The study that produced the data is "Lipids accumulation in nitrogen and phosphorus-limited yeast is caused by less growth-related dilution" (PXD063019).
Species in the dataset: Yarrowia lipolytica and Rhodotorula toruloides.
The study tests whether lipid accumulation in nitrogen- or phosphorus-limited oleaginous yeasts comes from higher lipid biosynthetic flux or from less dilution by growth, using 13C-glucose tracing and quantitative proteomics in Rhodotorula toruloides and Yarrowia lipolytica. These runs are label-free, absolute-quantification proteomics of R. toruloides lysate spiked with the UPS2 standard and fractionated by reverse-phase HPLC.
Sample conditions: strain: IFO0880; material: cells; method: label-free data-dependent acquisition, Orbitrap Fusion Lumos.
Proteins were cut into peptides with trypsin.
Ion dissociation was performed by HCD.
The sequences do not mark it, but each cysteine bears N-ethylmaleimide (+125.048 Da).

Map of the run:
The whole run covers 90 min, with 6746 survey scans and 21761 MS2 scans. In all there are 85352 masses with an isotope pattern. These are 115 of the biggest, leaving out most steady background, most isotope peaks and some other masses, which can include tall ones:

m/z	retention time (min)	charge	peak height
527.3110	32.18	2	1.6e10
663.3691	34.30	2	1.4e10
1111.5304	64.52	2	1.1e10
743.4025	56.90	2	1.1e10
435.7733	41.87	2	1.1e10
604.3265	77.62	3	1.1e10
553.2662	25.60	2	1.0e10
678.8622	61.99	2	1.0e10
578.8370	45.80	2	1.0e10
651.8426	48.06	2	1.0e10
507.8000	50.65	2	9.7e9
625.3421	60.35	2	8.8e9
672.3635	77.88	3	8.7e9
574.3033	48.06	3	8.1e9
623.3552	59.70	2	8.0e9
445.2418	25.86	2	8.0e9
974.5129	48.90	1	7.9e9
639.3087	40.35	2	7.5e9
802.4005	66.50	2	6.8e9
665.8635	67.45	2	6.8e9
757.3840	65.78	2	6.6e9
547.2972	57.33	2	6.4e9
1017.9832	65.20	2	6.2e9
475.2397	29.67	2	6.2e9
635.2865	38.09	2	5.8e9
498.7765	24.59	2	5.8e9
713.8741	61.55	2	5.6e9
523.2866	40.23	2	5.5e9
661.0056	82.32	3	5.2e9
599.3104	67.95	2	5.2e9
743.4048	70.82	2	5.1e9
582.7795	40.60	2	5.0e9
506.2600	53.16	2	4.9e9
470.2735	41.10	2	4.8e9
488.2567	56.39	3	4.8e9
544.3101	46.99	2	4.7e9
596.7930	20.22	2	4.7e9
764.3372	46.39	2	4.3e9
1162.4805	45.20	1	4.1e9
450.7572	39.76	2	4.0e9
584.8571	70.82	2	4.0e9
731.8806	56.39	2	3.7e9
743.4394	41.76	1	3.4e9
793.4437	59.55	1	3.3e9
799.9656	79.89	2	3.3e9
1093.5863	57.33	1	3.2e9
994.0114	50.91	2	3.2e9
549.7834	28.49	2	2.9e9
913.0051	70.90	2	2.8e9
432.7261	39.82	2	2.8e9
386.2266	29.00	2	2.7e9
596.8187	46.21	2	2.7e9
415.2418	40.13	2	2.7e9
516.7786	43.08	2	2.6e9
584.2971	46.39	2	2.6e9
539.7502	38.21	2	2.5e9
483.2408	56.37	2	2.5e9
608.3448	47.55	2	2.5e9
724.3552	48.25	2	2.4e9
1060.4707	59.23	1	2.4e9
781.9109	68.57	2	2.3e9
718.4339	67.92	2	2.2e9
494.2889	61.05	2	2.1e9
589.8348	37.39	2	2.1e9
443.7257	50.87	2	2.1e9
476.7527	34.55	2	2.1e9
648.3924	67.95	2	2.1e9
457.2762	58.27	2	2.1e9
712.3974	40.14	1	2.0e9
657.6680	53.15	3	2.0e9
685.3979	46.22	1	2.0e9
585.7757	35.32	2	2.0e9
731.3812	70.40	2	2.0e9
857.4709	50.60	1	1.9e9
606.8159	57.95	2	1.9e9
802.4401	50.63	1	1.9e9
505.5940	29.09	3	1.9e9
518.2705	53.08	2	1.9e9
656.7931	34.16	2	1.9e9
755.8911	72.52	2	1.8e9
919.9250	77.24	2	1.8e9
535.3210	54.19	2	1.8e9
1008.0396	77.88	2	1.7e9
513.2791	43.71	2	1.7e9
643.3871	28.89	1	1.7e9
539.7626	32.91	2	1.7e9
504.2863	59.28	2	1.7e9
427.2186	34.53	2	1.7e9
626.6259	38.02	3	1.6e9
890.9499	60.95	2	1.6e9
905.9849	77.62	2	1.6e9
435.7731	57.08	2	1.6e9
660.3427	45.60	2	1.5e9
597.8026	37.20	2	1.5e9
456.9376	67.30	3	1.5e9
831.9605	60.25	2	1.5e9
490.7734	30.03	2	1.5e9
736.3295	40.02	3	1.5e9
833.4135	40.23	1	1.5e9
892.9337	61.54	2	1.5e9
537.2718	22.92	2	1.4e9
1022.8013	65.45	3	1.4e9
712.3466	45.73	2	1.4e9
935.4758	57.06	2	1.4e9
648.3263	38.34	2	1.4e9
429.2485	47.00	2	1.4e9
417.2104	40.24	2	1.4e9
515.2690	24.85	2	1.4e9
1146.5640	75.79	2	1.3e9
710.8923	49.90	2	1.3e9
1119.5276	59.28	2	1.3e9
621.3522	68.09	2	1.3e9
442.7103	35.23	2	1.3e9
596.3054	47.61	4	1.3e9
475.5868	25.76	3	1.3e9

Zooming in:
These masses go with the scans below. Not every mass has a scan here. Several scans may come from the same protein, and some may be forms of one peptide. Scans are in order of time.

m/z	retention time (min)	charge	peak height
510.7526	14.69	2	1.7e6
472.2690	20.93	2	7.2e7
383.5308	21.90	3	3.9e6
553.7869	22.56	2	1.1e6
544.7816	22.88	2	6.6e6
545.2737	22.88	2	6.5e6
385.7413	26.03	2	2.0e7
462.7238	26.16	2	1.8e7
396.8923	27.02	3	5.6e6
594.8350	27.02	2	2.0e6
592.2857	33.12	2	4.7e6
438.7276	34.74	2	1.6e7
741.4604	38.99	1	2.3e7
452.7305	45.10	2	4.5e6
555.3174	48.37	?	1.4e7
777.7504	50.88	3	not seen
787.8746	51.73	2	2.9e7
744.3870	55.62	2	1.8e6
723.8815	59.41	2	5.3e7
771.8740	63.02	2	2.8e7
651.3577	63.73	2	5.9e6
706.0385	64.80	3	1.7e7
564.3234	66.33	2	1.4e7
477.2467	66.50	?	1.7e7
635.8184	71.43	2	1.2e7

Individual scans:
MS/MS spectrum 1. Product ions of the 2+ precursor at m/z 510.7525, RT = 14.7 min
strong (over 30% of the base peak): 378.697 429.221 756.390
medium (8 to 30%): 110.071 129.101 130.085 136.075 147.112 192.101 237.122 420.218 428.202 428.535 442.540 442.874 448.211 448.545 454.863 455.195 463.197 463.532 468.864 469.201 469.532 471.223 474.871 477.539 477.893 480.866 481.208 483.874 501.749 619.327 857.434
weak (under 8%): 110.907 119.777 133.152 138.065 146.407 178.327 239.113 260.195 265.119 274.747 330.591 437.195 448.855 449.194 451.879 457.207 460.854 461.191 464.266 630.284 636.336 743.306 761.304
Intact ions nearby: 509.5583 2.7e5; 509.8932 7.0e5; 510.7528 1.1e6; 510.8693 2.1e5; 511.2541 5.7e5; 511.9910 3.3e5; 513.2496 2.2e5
Best hit: YTHEETLK (prob. 0.98)
Protein: Eukaryotic translation initiation factor 3 subunit E (FGENESH: predicted gene_5.312, A0A0K3CI66)
Assignments: {"147.112": "y1", "260.195": "y2", "619.327": "y5", "756.390": "y6", "378.697": "y6^2+", "857.434": "y7", "429.221": "y7^2+", "265.119": "b2", "761.304": "b6", "129.101": "y1-H2O", "130.085": "y1-NH3", "420.218": "y7-H2O^2+", "743.306": "b6-H2O", "237.122": "a2", "501.749": "p-H2O^2+", "239.113": "int TH", "110.071": "immonium H", "136.075": "immonium Y"}

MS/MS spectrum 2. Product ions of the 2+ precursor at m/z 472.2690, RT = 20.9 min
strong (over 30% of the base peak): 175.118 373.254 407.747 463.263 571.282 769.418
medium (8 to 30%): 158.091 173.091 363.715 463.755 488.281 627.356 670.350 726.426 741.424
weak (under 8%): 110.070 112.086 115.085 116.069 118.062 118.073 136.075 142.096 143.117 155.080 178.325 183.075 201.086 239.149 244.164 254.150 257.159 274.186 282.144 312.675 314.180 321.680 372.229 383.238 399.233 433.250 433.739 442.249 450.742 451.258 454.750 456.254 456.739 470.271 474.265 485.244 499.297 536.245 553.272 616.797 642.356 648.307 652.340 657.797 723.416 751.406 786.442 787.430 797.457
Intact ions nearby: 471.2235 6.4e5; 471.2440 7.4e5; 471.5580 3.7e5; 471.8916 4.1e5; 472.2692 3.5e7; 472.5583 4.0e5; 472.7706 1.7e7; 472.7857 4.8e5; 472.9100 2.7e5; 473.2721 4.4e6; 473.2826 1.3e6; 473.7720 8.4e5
Best hit: EAVRDVVR (prob. 0.90)
Protein: Eukaryotic translation initiation factor 3 subunit E (FGENESH: predicted gene_5.312, A0A0K3CI66)
Assignments: {"175.118": "y1", "274.186": "y2", "373.254": "y3", "488.281": "y4", "372.229": "y6^2+", "407.747": "y7^2+", "201.086": "b2", "456.254": "b4", "571.282": "b5", "670.350": "b6", "769.418": "b7", "158.091": "y1-NH3", "257.159": "y2-NH3", "470.271": "y4-H2O", "627.356": "y5-NH3", "314.180": "y5-NH3^2+", "726.426": "y6-NH3", "363.715": "y6-NH3^2+", "797.457": "y7-NH3", "399.233": "y7-NH3^2+", "183.075": "b2-H2O", "282.144": "b3-H2O", "553.272": "b5-H2O", "652.340": "b6-H2O", "751.406": "b7-H2O", "173.091": "a2", "642.356": "a6", "741.424": "a7", "463.263": "p-H2O^2+", "463.755": "p-NH3^2+", "112.086": "immonium R-NH3"}

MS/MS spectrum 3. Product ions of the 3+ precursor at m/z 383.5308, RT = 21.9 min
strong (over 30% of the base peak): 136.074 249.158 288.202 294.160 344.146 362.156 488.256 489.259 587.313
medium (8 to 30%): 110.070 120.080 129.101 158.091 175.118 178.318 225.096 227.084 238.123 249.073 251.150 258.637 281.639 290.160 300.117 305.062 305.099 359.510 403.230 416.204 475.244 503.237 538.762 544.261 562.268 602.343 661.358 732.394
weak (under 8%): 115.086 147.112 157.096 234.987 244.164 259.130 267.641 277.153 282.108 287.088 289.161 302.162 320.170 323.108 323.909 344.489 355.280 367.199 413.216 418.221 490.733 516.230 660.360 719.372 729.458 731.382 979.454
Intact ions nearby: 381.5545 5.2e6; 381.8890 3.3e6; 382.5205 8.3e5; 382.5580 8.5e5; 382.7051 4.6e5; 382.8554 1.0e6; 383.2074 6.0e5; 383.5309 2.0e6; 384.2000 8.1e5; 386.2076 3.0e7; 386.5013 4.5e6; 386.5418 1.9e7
Best hit: SHHLSPSDLR (prob. 0.99)
Protein: D-arabinono-1,4-lactone oxidase (AAT19DRAFT_10490, A0A2S9ZYW5)
Assignments: {"175.118": "y1", "288.202": "y2", "403.230": "y3", "587.313": "y5", "294.160": "y5^2+", "225.096": "b2", "362.156": "b3", "475.244": "b4", "238.123": "b4^2+", "562.268": "b5", "281.639": "b5^2+", "158.091": "y1-NH3", "344.146": "b3-H2O", "544.261": "b5-H2O", "251.150": "int HL", "282.108": "int PSD-H2O", "300.117": "int PSD", "110.070": "immonium H"}

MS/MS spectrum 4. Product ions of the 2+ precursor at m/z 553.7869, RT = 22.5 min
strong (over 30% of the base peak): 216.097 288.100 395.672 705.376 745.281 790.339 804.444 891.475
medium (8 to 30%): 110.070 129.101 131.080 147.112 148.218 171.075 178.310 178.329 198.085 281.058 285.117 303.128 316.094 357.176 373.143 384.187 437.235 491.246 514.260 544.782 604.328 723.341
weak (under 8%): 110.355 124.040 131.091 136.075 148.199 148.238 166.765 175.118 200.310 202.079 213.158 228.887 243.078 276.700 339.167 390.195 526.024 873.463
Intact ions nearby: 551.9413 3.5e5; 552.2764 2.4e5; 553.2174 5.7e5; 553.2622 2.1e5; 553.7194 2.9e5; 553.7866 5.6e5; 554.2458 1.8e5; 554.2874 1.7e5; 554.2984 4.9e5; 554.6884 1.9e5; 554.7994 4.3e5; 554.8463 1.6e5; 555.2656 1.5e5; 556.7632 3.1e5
Best hit: TNSVTITNEK (prob. 0.99)
Protein: non-chaperonin molecular chaperone ATPase (FGENESH: predicted gene_1.540, A0A0K3C4V2)
Assignments: {"147.112": "y1", "390.195": "y3", "491.246": "y4", "604.328": "y5", "705.376": "y6", "804.444": "y7", "891.475": "y8", "216.097": "b2", "303.128": "b3", "129.101": "y1-H2O", "873.463": "y8-H2O", "437.235": "y8-H2O^2+", "198.085": "b2-H2O", "285.117": "b3-H2O", "384.187": "b4-H2O", "544.782": "p-H2O^2+", "202.079": "int NS"}

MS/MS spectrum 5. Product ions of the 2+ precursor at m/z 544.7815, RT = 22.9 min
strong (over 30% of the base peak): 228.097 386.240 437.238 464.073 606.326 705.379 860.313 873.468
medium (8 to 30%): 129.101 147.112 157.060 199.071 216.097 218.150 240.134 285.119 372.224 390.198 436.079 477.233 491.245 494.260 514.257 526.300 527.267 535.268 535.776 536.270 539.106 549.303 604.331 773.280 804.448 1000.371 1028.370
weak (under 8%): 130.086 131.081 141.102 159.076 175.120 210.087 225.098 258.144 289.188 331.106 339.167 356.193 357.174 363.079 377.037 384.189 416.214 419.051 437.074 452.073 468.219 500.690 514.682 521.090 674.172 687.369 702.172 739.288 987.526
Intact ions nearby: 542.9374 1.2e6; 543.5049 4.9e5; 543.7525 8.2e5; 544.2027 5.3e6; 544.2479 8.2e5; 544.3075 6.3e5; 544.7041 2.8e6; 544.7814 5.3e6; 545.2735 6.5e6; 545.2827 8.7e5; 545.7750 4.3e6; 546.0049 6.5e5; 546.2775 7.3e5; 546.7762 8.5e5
Compared with scan 4, the neutral mass is about 18.01 Da lighter. The peaks in common include that scan's b2, y1, y3, y4, y5, y6 and y7. Moved by the same mass: scan 4's b3 to 285.119, y8 to 873.468.
Best hit: TNS[Dehydrated]VTITNEK (prob. 0.90)
Protein: non-chaperonin molecular chaperone ATPase (FGENESH: predicted gene_1.540, A0A0K3C4V2)
Assignments: {"147.112": "y1", "390.198": "y3", "491.245": "y4", "604.331": "y5", "705.379": "y6", "804.448": "y7", "873.468": "y8", "437.238": "y8^2+", "494.260": "y9^2+", "216.097": "b2", "285.119": "b3", "384.189": "b4", "129.101": "y1-H2O", "130.086": "y1-NH3", "258.144": "y2-H2O", "687.369": "y6-H2O", "199.071": "b2-NH3", "356.193": "a4", "535.776": "p-H2O^2+", "536.270": "p-NH3^2+"}

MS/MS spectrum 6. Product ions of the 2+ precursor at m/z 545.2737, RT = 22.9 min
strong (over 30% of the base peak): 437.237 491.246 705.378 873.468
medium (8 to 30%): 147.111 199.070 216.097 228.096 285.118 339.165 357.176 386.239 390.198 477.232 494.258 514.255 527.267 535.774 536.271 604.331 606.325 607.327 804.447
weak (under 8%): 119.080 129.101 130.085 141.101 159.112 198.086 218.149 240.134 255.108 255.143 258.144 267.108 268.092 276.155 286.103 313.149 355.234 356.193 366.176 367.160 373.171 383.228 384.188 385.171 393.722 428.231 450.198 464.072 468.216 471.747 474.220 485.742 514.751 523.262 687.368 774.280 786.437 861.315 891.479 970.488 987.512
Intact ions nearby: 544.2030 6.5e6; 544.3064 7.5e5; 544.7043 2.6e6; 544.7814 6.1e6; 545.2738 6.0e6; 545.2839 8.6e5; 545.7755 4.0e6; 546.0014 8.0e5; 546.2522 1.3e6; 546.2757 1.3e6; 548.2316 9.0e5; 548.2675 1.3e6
Compared with scan 4, the neutral mass is about 17.03 Da lighter. Shared peaks include scan 4's y1, y3, y4, y5, y6, y7 and y8. Shifted by that mass: that scan's b2 to 199.070, b3 to 286.103.
Best hit: TN[Ammonia-loss]SVTITNEK (prob. 0.70) / something unlisted (prob. 0.30)
Protein: non-chaperonin molecular chaperone ATPase (FGENESH: predicted gene_1.540, A0A0K3C4V2), if the peptide is right
Assignments: {"147.111": "y1", "276.155": "y2", "390.198": "y3", "491.246": "y4", "604.331": "y5", "705.378": "y6", "804.447": "y7", "891.479": "y8", "199.070": "b2", "286.103": "b3", "385.171": "b4", "129.101": "y1-H2O", "130.085": "y1-NH3", "258.144": "y2-H2O", "373.171": "y3-NH3", "474.220": "y4-NH3", "687.368": "y6-H2O", "786.437": "y7-H2O", "393.722": "y7-H2O^2+", "873.468": "y8-H2O", "437.237": "y8-H2O^2+", "970.488": "y9-H2O", "485.742": "y9-H2O^2+", "268.092": "b3-H2O", "367.160": "b4-H2O", "357.176": "a4", "536.271": "p-H2O^2+", "198.086": "int TN-H2O", "216.097": "int TN"}

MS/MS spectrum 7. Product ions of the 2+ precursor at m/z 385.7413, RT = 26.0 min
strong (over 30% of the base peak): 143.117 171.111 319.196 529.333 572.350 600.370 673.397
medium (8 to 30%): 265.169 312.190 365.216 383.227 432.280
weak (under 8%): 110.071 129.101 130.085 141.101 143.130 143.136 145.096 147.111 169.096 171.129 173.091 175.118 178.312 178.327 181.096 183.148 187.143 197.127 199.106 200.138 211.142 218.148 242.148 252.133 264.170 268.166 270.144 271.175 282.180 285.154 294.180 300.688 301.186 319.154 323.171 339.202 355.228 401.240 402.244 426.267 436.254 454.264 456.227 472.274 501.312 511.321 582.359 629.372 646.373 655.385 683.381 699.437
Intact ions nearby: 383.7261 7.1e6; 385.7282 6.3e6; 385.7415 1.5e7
Best hit: AVAPITAK (prob. 0.99)
Protein: non-chaperonin molecular chaperone ATPase (FGENESH: predicted gene_1.540, A0A0K3C4V2)
Assignments: {"147.111": "y1", "218.148": "y2", "319.196": "y3", "432.280": "y4", "529.333": "y5", "265.169": "y5^2+", "600.370": "y6", "300.688": "y6^2+", "699.437": "y7", "171.111": "b2", "242.148": "b3", "339.202": "b4", "129.101": "y1-H2O", "130.085": "y1-NH3", "200.138": "y2-H2O", "301.186": "y3-H2O", "511.321": "y5-H2O", "582.359": "y6-H2O", "143.117": "a2", "141.101": "int AP-CO", "145.096": "int TA-CO", "169.096": "int AP", "173.091": "int TA", "183.148": "int PI-CO", "211.142": "int PI", "268.166": "int VAP", "282.180": "int API", "294.180": "int PIT-H2O", "312.190": "int PIT", "383.227": "int APIT"}

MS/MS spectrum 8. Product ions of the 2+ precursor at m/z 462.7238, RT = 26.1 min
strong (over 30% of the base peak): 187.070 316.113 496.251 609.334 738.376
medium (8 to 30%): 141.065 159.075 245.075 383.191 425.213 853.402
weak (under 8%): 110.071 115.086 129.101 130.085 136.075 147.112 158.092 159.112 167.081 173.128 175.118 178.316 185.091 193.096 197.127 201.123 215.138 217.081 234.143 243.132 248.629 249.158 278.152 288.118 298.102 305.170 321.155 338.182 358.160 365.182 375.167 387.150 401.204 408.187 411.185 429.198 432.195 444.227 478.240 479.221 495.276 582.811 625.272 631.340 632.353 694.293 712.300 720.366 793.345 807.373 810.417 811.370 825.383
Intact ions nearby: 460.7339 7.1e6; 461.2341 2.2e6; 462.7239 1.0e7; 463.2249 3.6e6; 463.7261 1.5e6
Best hit: ADEIASYR (prob. 0.99)
Protein: RNase III domain-containing protein (AAT19DRAFT_12885, A0A2T0ACZ2)
Assignments: {"175.118": "y1", "338.182": "y2", "425.213": "y3", "496.251": "y4", "248.629": "y4^2+", "609.334": "y5", "305.170": "y5^2+", "738.376": "y6", "853.402": "y7", "187.070": "b2", "316.113": "b3", "429.198": "b4", "158.092": "y1-NH3", "321.155": "y2-NH3", "408.187": "y3-NH3", "478.240": "y4-H2O", "479.221": "y4-NH3", "720.366": "y6-H2O", "298.102": "b3-H2O", "411.185": "b4-H2O", "159.075": "a2", "288.118": "a3", "401.204": "a4", "215.138": "int EI-CO", "217.081": "int DE-CO", "243.132": "int EI", "245.075": "int DE", "358.160": "int DEI", "136.075": "immonium Y"}

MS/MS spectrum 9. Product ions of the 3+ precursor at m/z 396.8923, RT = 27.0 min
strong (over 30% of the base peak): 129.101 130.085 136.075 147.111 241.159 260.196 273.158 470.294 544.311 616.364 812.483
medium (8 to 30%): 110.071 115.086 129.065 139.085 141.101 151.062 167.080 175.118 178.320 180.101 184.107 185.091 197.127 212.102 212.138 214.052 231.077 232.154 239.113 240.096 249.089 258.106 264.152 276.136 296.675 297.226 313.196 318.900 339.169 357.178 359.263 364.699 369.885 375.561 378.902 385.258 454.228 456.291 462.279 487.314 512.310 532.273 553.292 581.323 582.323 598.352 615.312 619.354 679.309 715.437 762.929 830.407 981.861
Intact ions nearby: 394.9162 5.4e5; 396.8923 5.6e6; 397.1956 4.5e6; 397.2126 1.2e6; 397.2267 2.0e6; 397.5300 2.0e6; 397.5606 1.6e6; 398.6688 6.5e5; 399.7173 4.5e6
Best hit: TM[Oxidation]KPVEQVLK (prob. 0.99)
Protein: non-chaperonin molecular chaperone ATPase (FGENESH: predicted gene_1.540, A0A0K3C4V2)
Assignments: {"147.111": "y1", "260.196": "y2", "359.263": "y3", "616.364": "y5", "715.437": "y6", "812.483": "y7", "544.311": "y9^2+", "249.089": "b2", "830.407": "b7", "129.101": "y1-H2O", "130.085": "y1-NH3", "470.294": "y4-NH3", "598.352": "y5-H2O", "462.279": "y8-NH3^2+", "512.310": "y9-CH4SO^2+", "185.091": "b2-CH4SO", "231.077": "b2-H2O", "375.561": "p-CH4SO^3+", "357.178": "int VEQ", "454.228": "int PVEQ", "553.292": "int PVEQV"}

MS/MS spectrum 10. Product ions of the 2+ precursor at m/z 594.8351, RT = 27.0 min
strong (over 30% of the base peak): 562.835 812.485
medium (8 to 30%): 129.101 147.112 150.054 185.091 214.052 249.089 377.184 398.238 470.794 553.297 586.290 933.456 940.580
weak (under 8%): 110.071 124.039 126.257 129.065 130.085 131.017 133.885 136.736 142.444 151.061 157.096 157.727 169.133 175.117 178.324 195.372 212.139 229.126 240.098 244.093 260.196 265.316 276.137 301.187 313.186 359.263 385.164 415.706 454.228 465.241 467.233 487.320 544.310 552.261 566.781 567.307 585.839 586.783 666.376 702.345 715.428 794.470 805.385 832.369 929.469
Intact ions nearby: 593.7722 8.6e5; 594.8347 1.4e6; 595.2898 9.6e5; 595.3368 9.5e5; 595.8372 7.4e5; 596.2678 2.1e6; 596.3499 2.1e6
The same neutral mass as scan 9, in a different charge state and at about the same time. Shared peaks include scan 9's b2, y1, y2, y3, y6, y7 and y9^2+.
Best hit: TM[Oxidation]KPVEQVLK (prob. 0.99)
Protein: non-chaperonin molecular chaperone ATPase (FGENESH: predicted gene_1.540, A0A0K3C4V2)
Assignments: {"147.112": "y1", "260.196": "y2", "359.263": "y3", "487.320": "y4", "715.428": "y6", "812.485": "y7", "940.580": "y8", "470.794": "y8^2+", "544.310": "y9^2+", "249.089": "b2", "377.184": "b3", "702.345": "b6", "415.706": "b7^2+", "929.469": "b8", "465.241": "b8^2+", "129.101": "y1-H2O", "130.085": "y1-NH3", "794.470": "y7-H2O", "398.238": "y7-NH3^2+", "185.091": "b2-CH4SO", "313.186": "b3-CH4SO", "562.835": "p-CH4SO^2+", "276.137": "int M[Oxidation]K", "454.228": "int PVEQ", "553.297": "int PVEQV", "666.376": "int PVEQVL"}

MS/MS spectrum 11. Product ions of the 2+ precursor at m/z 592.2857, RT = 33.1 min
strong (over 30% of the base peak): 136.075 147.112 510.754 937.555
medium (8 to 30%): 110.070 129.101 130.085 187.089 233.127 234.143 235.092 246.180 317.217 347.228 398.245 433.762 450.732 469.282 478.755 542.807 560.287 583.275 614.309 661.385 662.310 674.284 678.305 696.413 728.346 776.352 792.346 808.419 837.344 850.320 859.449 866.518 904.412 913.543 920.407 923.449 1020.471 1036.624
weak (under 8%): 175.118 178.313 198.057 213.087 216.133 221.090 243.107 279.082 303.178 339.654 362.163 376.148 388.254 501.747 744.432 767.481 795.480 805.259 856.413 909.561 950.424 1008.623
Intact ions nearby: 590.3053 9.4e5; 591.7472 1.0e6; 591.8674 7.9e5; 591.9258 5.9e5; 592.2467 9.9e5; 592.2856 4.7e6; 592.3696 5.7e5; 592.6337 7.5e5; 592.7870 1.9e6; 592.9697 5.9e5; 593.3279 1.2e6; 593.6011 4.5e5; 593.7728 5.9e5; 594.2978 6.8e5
Best hit: YPDM[Oxidation]GSAVLSK (prob. 0.99)
Protein: RNase III domain-containing protein (AAT19DRAFT_12885, A0A2T0ACZ2)
Assignments: {"147.112": "y1", "234.143": "y2", "347.228": "y3", "661.385": "y7", "808.419": "y8", "923.449": "y9", "510.754": "y10^2+", "376.148": "b3", "837.344": "b8", "950.424": "b9", "129.101": "y1-H2O", "130.085": "y1-NH3", "216.133": "y2-H2O", "859.449": "y9-CH4SO", "478.755": "y10-CH4SO^2+", "501.747": "y10-H2O^2+", "233.127": "a2", "560.287": "p-CH4SO^2+", "583.275": "p-H2O^2+", "136.075": "immonium Y"}
Probably mixed in: LRGQLQVAAVK, charge 2, m/z 591.87; its peaks: y2 246.180, y3 317.217, y4 388.254, b6 696.413, b7 795.480, b8 866.518, y9 913.543, b9 937.555, b10 1036.624

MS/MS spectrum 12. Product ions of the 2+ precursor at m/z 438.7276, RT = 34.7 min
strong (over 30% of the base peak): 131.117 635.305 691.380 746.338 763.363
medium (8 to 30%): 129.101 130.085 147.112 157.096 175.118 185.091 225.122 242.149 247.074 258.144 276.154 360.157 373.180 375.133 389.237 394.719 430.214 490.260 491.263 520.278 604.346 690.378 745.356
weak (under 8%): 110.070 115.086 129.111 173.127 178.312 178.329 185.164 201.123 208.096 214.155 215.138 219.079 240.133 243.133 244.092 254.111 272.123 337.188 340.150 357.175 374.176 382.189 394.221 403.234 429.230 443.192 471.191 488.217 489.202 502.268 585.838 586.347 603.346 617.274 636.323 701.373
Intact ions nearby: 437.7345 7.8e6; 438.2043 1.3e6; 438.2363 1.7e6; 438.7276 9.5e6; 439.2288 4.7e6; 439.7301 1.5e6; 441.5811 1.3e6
Best hit: LQDMLEK (prob. 0.95)
Protein: RNA helicase (Rt10032_c23g6650, A0A511KQL0)
Assignments: {"147.112": "y1", "276.154": "y2", "389.237": "y3", "520.278": "y4", "635.305": "y5", "763.363": "y6", "382.189": "y6^2+", "242.149": "b2", "357.175": "b3", "488.217": "b4", "129.101": "y1-H2O", "130.085": "y1-NH3", "258.144": "y2-H2O", "502.268": "y4-H2O", "745.356": "y6-H2O", "746.338": "y6-NH3", "373.180": "y6-H2O^2+", "225.122": "b2-NH3", "340.150": "b3-NH3", "471.191": "b4-NH3", "214.155": "a2", "430.214": "p-NH3^2+", "215.138": "int LE-CO", "219.079": "int DM-CO", "243.133": "int LE", "244.092": "int QD", "247.074": "int DM", "360.157": "int DML", "374.176": "int MLE", "375.133": "int QDM", "489.202": "int DMLE"}
Probably mixed in: SPSLSIDR, charge 2, m/z 437.73; its peaks: y1 175.118, b2 185.091, b3 272.123, y4 490.260, y5 603.346, y6 690.378

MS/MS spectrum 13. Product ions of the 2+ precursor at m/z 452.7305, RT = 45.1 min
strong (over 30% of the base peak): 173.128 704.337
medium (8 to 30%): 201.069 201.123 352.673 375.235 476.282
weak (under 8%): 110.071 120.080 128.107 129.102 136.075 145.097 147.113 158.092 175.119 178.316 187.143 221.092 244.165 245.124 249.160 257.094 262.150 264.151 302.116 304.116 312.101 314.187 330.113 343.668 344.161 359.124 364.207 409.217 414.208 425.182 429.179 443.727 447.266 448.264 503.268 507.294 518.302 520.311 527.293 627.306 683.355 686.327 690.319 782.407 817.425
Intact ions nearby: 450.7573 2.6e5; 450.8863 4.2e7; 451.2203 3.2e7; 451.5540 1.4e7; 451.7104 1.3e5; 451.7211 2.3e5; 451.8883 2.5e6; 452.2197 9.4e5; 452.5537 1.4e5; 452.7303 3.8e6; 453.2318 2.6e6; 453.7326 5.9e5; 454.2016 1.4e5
Best hit: SLNSQMPK (prob. 0.50) / something unlisted (prob. 0.50)
Protein: Uncharacterized protein (YALI1_F09720g, A0A1D8NM95, Yarrowia lipolytica), if the peptide is right
Assignments: {"147.113": "y1", "244.165": "y2", "503.268": "y4", "704.337": "y6", "352.673": "y6^2+", "817.425": "y7", "409.217": "y7^2+", "201.123": "b2", "129.102": "y1-H2O", "686.327": "y6-H2O", "343.668": "y6-H2O^2+", "344.161": "y6-NH3^2+", "173.128": "a2", "443.727": "p-H2O^2+"}

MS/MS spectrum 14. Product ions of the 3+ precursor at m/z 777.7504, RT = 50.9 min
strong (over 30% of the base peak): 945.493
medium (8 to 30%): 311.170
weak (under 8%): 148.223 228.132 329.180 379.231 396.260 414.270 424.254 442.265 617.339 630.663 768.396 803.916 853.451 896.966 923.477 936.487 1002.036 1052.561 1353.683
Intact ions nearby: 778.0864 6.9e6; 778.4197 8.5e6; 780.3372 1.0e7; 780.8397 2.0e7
Best hit: GGLTIPSVASSQPRPASSTPPPAR (prob. 0.90)
Protein: RNase III domain-containing protein (AAT19DRAFT_12885, A0A2T0ACZ2)
Assignments: {"617.339": "y12^2+", "768.396": "y15^2+", "853.451": "y17^2+", "896.966": "y18^2+", "945.493": "y19^2+", "1002.036": "y20^2+", "1052.561": "y21^2+", "228.132": "b3", "329.180": "b4", "442.265": "b5", "936.487": "y19-H2O^2+", "311.170": "b4-H2O", "424.254": "b5-H2O", "414.270": "a5"}

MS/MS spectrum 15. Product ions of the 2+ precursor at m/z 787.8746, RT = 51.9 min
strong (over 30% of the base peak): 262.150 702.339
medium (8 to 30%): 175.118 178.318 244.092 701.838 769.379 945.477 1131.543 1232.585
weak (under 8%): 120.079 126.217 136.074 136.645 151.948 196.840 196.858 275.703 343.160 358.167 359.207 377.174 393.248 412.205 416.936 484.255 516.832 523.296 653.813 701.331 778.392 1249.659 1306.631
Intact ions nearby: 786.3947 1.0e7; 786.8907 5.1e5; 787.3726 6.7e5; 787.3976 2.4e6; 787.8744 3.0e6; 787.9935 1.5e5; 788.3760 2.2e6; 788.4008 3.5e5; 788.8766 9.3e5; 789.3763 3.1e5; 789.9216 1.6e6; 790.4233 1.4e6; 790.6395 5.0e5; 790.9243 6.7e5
Best hit: NEVTGEPGIGFDPSR (prob. 0.99)
Protein: Uncharacterized protein (FGENESH: predicted gene_2.80, A0A0K3C961)
Assignments: {"175.118": "y1", "262.150": "y2", "359.207": "y3", "945.477": "y9", "1131.543": "y11", "1232.585": "y12", "244.092": "b2", "343.160": "b3", "120.079": "immonium F"}

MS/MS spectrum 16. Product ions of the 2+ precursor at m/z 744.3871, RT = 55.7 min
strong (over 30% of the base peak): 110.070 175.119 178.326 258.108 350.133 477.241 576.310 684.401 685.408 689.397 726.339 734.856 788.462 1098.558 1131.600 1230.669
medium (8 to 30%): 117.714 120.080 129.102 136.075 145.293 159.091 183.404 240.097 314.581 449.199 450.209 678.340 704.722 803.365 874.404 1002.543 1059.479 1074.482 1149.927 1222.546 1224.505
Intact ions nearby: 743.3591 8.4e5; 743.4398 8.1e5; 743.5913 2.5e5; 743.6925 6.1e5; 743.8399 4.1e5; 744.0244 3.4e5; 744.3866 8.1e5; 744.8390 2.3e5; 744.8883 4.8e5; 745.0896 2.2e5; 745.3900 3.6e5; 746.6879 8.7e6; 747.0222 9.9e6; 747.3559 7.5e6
Best hit: EQVDDIVLVGGSTR (prob. 0.99)
Protein: non-chaperonin molecular chaperone ATPase (FGENESH: predicted gene_1.540, A0A0K3C4V2)
Assignments: {"175.119": "y1", "477.241": "y5", "576.310": "y6", "689.397": "y7", "788.462": "y8", "1131.600": "y11", "1230.669": "y12", "258.108": "b2", "240.097": "b2-H2O"}

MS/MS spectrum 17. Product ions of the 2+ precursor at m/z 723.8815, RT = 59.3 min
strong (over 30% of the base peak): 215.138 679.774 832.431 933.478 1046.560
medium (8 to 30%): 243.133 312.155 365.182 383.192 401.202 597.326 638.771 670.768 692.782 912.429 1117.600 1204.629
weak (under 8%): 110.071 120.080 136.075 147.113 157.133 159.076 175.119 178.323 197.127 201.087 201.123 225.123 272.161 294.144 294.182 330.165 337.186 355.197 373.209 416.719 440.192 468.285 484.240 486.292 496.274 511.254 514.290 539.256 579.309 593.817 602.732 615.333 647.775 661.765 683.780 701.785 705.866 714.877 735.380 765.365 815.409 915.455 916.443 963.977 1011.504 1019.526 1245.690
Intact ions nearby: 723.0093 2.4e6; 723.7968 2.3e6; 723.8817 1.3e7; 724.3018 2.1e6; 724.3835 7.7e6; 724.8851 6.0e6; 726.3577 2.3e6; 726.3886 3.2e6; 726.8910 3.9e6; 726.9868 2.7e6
Best hit: ELSALTPNNNVFK (prob. 0.99)
Protein: Prefoldin (FGENESH: predicted gene_8.23, A0A0K3CI60)
Assignments: {"147.113": "y1", "294.182": "y2", "735.380": "y6", "832.431": "y7", "416.719": "y7^2+", "933.478": "y8", "1046.560": "y9", "1117.600": "y10", "1204.629": "y11", "243.133": "b2", "330.165": "b3", "401.202": "b4", "514.290": "b5", "615.333": "b6", "815.409": "y7-NH3", "916.443": "y8-NH3", "593.817": "y11-H2O^2+", "225.123": "b2-H2O", "312.155": "b3-H2O", "383.192": "b4-H2O", "496.274": "b5-H2O", "597.326": "b6-H2O", "215.138": "a2", "373.209": "a4", "486.292": "a5", "714.877": "p-H2O^2+", "159.076": "int SA", "201.123": "int LS", "272.161": "int LSA", "539.256": "int PNNNV", "120.080": "immonium F"}

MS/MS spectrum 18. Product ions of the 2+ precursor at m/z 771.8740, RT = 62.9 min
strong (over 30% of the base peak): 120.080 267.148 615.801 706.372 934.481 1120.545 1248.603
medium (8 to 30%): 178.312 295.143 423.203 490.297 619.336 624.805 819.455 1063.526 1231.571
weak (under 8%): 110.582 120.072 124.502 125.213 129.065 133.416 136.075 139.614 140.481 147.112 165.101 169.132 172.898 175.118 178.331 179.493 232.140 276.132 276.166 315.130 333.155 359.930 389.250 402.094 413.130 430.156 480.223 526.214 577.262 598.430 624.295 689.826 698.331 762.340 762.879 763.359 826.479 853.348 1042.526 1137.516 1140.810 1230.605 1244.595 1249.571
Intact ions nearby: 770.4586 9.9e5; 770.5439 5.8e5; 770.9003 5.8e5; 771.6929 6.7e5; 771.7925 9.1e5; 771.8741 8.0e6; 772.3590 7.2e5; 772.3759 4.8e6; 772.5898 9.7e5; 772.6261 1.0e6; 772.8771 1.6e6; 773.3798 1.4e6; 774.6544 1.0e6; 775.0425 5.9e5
Best hit: FFQGEDLSETLTR (prob. 0.99)
Protein: non-chaperonin molecular chaperone ATPase (FGENESH: predicted gene_1.540, A0A0K3C4V2)
Assignments: {"175.118": "y1", "276.166": "y2", "389.250": "y3", "490.297": "y4", "619.336": "y5", "706.372": "y6", "819.455": "y7", "934.481": "y8", "1063.526": "y9", "1120.545": "y10", "1248.603": "y11", "624.805": "y11^2+", "295.143": "b2", "423.203": "b3", "480.223": "b4", "1231.571": "y11-NH3", "615.801": "y11-H2O^2+", "689.826": "y12-NH3^2+", "1249.571": "b11-H2O", "267.148": "a2", "763.359": "p-NH3^2+", "276.132": "int FQ", "315.130": "int QGE", "333.155": "int FQG", "430.156": "int QGED", "120.080": "immonium F"}

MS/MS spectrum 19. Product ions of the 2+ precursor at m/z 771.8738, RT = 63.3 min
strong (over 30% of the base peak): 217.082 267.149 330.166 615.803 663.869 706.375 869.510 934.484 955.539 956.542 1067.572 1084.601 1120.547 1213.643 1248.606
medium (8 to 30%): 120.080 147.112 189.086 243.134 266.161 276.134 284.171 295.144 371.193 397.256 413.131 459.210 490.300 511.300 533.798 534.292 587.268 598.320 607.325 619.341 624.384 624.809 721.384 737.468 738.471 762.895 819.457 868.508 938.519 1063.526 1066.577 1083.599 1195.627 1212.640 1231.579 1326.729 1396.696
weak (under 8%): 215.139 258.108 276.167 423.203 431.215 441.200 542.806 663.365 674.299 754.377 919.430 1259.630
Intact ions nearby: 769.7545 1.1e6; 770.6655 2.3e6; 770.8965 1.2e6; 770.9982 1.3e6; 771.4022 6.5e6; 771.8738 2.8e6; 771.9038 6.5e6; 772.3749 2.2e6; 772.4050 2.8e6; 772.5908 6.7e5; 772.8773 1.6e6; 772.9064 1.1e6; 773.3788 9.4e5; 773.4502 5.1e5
Same precursor as scan 18 and at about the same time. The peaks in common include that scan's y5, y6, y7, y8, y9, y10, y11 and y11^2+.
Best hit: FFQGEDLSETLTR (prob. 0.99)
Protein: non-chaperonin molecular chaperone ATPase (FGENESH: predicted gene_1.540, A0A0K3C4V2)
Assignments: {"276.167": "y2", "490.300": "y4", "619.341": "y5", "706.375": "y6", "819.457": "y7", "934.484": "y8", "1063.526": "y9", "1120.547": "y10", "1248.606": "y11", "624.809": "y11^2+", "295.144": "b2", "423.203": "b3", "1231.579": "y11-NH3", "615.803": "y11-H2O^2+", "267.149": "a2", "330.166": "int LSE", "431.215": "int LSET", "120.080": "immonium F"}

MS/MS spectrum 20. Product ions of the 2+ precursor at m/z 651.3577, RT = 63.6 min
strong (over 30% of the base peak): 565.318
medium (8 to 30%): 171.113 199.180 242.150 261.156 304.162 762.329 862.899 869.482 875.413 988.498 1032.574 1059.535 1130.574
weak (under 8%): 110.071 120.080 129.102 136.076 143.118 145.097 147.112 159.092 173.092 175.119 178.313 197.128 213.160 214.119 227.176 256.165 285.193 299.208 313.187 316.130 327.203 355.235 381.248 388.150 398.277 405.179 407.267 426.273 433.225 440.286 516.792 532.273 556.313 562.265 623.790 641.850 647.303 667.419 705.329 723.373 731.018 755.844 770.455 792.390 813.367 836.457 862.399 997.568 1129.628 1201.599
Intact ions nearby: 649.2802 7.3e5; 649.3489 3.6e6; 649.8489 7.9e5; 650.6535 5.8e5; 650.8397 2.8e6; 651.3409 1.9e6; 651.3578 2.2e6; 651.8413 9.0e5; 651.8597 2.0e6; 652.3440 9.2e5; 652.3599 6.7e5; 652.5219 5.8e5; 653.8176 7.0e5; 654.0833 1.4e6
Best hit: TAPPVIIFSDNK (prob. 0.99)
Protein: RNA helicase (Rt10032_c23g6650, A0A511KQL0)
Assignments: {"147.112": "y1", "261.156": "y2", "723.373": "y6", "836.457": "y7", "1032.574": "y9", "516.792": "y9^2+", "1129.628": "y10", "565.318": "y10^2+", "173.092": "b2", "129.102": "y1-H2O", "556.313": "y10-H2O^2+", "145.097": "a2", "242.150": "a3", "407.267": "int PPVI", "667.419": "int PPVIIF", "120.080": "immonium F"}
Probably mixed in: VAAALIDDLDER, charge 2, m/z 650.84; its peaks: b2 171.113, y1 175.119, y2 304.162, b4 313.187, b5 426.273, y4 532.273, y5 647.303, y6 762.329, y7 875.413, y8 988.498, y9 1059.535, y10 1130.574

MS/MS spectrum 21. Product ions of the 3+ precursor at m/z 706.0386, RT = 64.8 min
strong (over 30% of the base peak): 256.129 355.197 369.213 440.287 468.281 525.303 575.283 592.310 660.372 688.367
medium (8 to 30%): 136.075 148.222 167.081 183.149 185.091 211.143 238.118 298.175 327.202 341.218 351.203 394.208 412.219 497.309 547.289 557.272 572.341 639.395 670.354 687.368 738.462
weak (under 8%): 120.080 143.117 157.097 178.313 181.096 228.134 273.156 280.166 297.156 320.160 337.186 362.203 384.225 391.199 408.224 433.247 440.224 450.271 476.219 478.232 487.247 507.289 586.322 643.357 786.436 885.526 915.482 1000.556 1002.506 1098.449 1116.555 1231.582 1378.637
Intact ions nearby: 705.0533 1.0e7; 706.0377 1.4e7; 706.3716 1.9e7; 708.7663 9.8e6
Best hit: RALNALVFDGGSEVDPITNK (prob. 0.90)
Protein: RNase III domain-containing protein (AAT19DRAFT_12885, A0A2T0ACZ2)
Assignments: {"362.203": "y3", "572.341": "y5", "687.368": "y6", "786.436": "y7", "915.482": "y8", "1002.506": "y9", "1116.555": "y11", "1231.582": "y12", "1378.637": "y13", "639.395": "b6", "738.462": "b7", "885.526": "b8", "1000.556": "b9", "592.310": "b12-H2O^2+", "120.080": "immonium F"}

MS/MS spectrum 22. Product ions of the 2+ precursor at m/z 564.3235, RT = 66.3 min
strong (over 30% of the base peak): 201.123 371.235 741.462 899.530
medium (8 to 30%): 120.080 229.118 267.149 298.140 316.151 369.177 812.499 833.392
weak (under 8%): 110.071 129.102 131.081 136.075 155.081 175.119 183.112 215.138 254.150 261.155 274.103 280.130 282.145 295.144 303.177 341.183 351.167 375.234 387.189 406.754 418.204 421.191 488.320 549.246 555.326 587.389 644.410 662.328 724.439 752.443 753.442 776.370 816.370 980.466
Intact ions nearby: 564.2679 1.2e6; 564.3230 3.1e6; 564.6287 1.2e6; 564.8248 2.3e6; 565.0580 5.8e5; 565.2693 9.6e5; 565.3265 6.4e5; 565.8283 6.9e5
Best hit: DLSAPGVLSIR (prob. 0.99)
Protein: Eukaryotic translation initiation factor 3 subunit E (FGENESH: predicted gene_5.312, A0A0K3CI66)
Assignments: {"175.119": "y1", "375.234": "y3", "488.320": "y4", "587.389": "y5", "644.410": "y6", "741.462": "y7", "371.235": "y7^2+", "812.499": "y8", "406.754": "y8^2+", "899.530": "y9", "229.118": "b2", "316.151": "b3", "387.189": "b4", "724.439": "y7-NH3", "298.140": "b3-H2O", "369.177": "b4-H2O", "201.123": "a2", "155.081": "int PG", "254.150": "int PGV"}

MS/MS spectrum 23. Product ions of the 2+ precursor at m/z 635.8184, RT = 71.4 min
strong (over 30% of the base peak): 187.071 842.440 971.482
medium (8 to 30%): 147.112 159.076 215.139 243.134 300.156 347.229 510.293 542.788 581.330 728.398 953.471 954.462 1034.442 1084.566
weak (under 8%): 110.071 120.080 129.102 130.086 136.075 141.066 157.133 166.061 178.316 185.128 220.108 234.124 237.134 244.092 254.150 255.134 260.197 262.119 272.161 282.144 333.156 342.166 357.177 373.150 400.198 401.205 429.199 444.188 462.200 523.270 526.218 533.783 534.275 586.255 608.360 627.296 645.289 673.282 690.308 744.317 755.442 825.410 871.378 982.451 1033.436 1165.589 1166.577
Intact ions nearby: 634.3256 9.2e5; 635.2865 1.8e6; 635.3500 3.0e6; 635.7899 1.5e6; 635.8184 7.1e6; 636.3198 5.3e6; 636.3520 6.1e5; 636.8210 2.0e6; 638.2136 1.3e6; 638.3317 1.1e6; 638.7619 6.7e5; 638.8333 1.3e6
Best hit: N[Deamidated]ALENFAYSLK (prob. 0.95)
Protein: non-chaperonin molecular chaperone ATPase (FGENESH: predicted gene_1.540, A0A0K3C4V2)
Assignments: {"147.112": "y1", "260.197": "y2", "347.229": "y3", "510.293": "y4", "581.330": "y5", "728.398": "y6", "842.440": "y7", "971.482": "y8", "1084.566": "y9", "542.788": "y9^2+", "187.071": "b2", "300.156": "b3", "429.199": "b4", "690.308": "b6", "129.102": "y1-H2O", "130.086": "y1-NH3", "825.410": "y7-NH3", "953.471": "y8-H2O", "954.462": "y8-NH3", "533.783": "y9-H2O^2+", "534.275": "y9-NH3^2+", "282.144": "b3-H2O", "526.218": "b5-NH3", "673.282": "b6-NH3", "744.317": "b7-NH3", "159.076": "a2", "272.161": "a3", "401.205": "a4", "157.133": "int AL-CO", "185.128": "int AL", "215.139": "int LE-CO", "234.124": "int NF-CO", "243.134": "int LE", "244.092": "int EN", "262.119": "int NF", "333.156": "int NFA", "357.177": "int LEN", "462.200": "int ENFA", "120.080": "immonium F", "136.075": "immonium Y"}

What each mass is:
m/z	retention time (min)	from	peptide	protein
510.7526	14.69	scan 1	YTHEETLK	Eukaryotic translation initiation factor 3 subunit E (A0A0K3CI66)
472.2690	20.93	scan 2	EAVRDVVR	Eukaryotic translation initiation factor 3 subunit E (A0A0K3CI66)
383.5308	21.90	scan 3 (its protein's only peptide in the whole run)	SHHLSPSDLR	D-arabinono-1,4-lactone oxidase (A0A2S9ZYW5) (rests on one peptide)
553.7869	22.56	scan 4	TNSVTITNEK	non-chaperonin molecular chaperone ATPase (A0A0K3C4V2)
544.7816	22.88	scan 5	TNS[Dehydrated]VTITNEK	non-chaperonin molecular chaperone ATPase (A0A0K3C4V2)
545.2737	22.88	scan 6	TN[Ammonia-loss]SVTITNEK (uncertain)	non-chaperonin molecular chaperone ATPase (A0A0K3C4V2), if the peptide is right
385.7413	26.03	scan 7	AVAPITAK	non-chaperonin molecular chaperone ATPase (A0A0K3C4V2)
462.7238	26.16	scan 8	ADEIASYR	RNase III domain-containing protein (A0A2T0ACZ2)
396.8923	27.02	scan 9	TM[Oxidation]KPVEQVLK	non-chaperonin molecular chaperone ATPase (A0A0K3C4V2)
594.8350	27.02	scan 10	TM[Oxidation]KPVEQVLK	non-chaperonin molecular chaperone ATPase (A0A0K3C4V2)
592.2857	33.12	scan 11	YPDM[Oxidation]GSAVLSK	RNase III domain-containing protein (A0A2T0ACZ2)
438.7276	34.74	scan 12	LQDMLEK	RNA helicase (A0A511KQL0)
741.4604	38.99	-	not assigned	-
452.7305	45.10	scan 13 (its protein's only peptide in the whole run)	SLNSQMPK (only a guess)	Uncharacterized protein (A0A1D8NM95), if the peptide is right (rests on one peptide)
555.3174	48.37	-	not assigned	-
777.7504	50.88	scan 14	GGLTIPSVASSQPRPASSTPPPAR	RNase III domain-containing protein (A0A2T0ACZ2)
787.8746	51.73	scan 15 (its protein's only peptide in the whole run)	NEVTGEPGIGFDPSR	Uncharacterized protein (A0A0K3C961) (rests on one peptide)
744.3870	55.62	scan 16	EQVDDIVLVGGSTR	non-chaperonin molecular chaperone ATPase (A0A0K3C4V2)
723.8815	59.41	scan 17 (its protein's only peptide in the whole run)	ELSALTPNNNVFK	Prefoldin (A0A0K3CI60) (rests on one peptide)
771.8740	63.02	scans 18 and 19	FFQGEDLSETLTR	non-chaperonin molecular chaperone ATPase (A0A0K3C4V2)
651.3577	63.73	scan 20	TAPPVIIFSDNK	RNA helicase (A0A511KQL0)
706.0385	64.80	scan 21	RALNALVFDGGSEVDPITNK	RNase III domain-containing protein (A0A2T0ACZ2)
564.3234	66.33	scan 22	DLSAPGVLSIR	Eukaryotic translation initiation factor 3 subunit E (A0A0K3CI66)
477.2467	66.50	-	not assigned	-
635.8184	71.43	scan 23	N[Deamidated]ALENFAYSLK	non-chaperonin molecular chaperone ATPase (A0A0K3C4V2)

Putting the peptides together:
- Scans 1, 2 and 22: 3 peptides of Eukaryotic translation initiation factor 3 subunit E (FGENESH: predicted gene_5.312, A0A0K3CI66). These scans cover residues 487-497, 829-836 and 1089-1096 of its 1306 residues.
- Scans 4, 5, 7, 9, 10, 16, 18, 19 and 23: 6 peptides of non-chaperonin molecular chaperone ATPase (FGENESH: predicted gene_1.540, A0A0K3C4V2). These scans cover residues 315-327, 341-350, 357-370, 524-533, 566-576 and 630-637 of its 658 residues. Scan 6 may belong here too.
- Scans 8, 11, 14 and 21: 4 peptides of RNase III domain-containing protein (AAT19DRAFT_12885, A0A2T0ACZ2). These scans cover residues 70-77, 99-109, 216-235 and 303-326 of its 360 residues.
- Scans 12 and 20: 2 peptides of RNA helicase (Rt10032_c23g6650, A0A511KQL0). These scans cover residues 343-349 and 450-461 of its 1066 residues.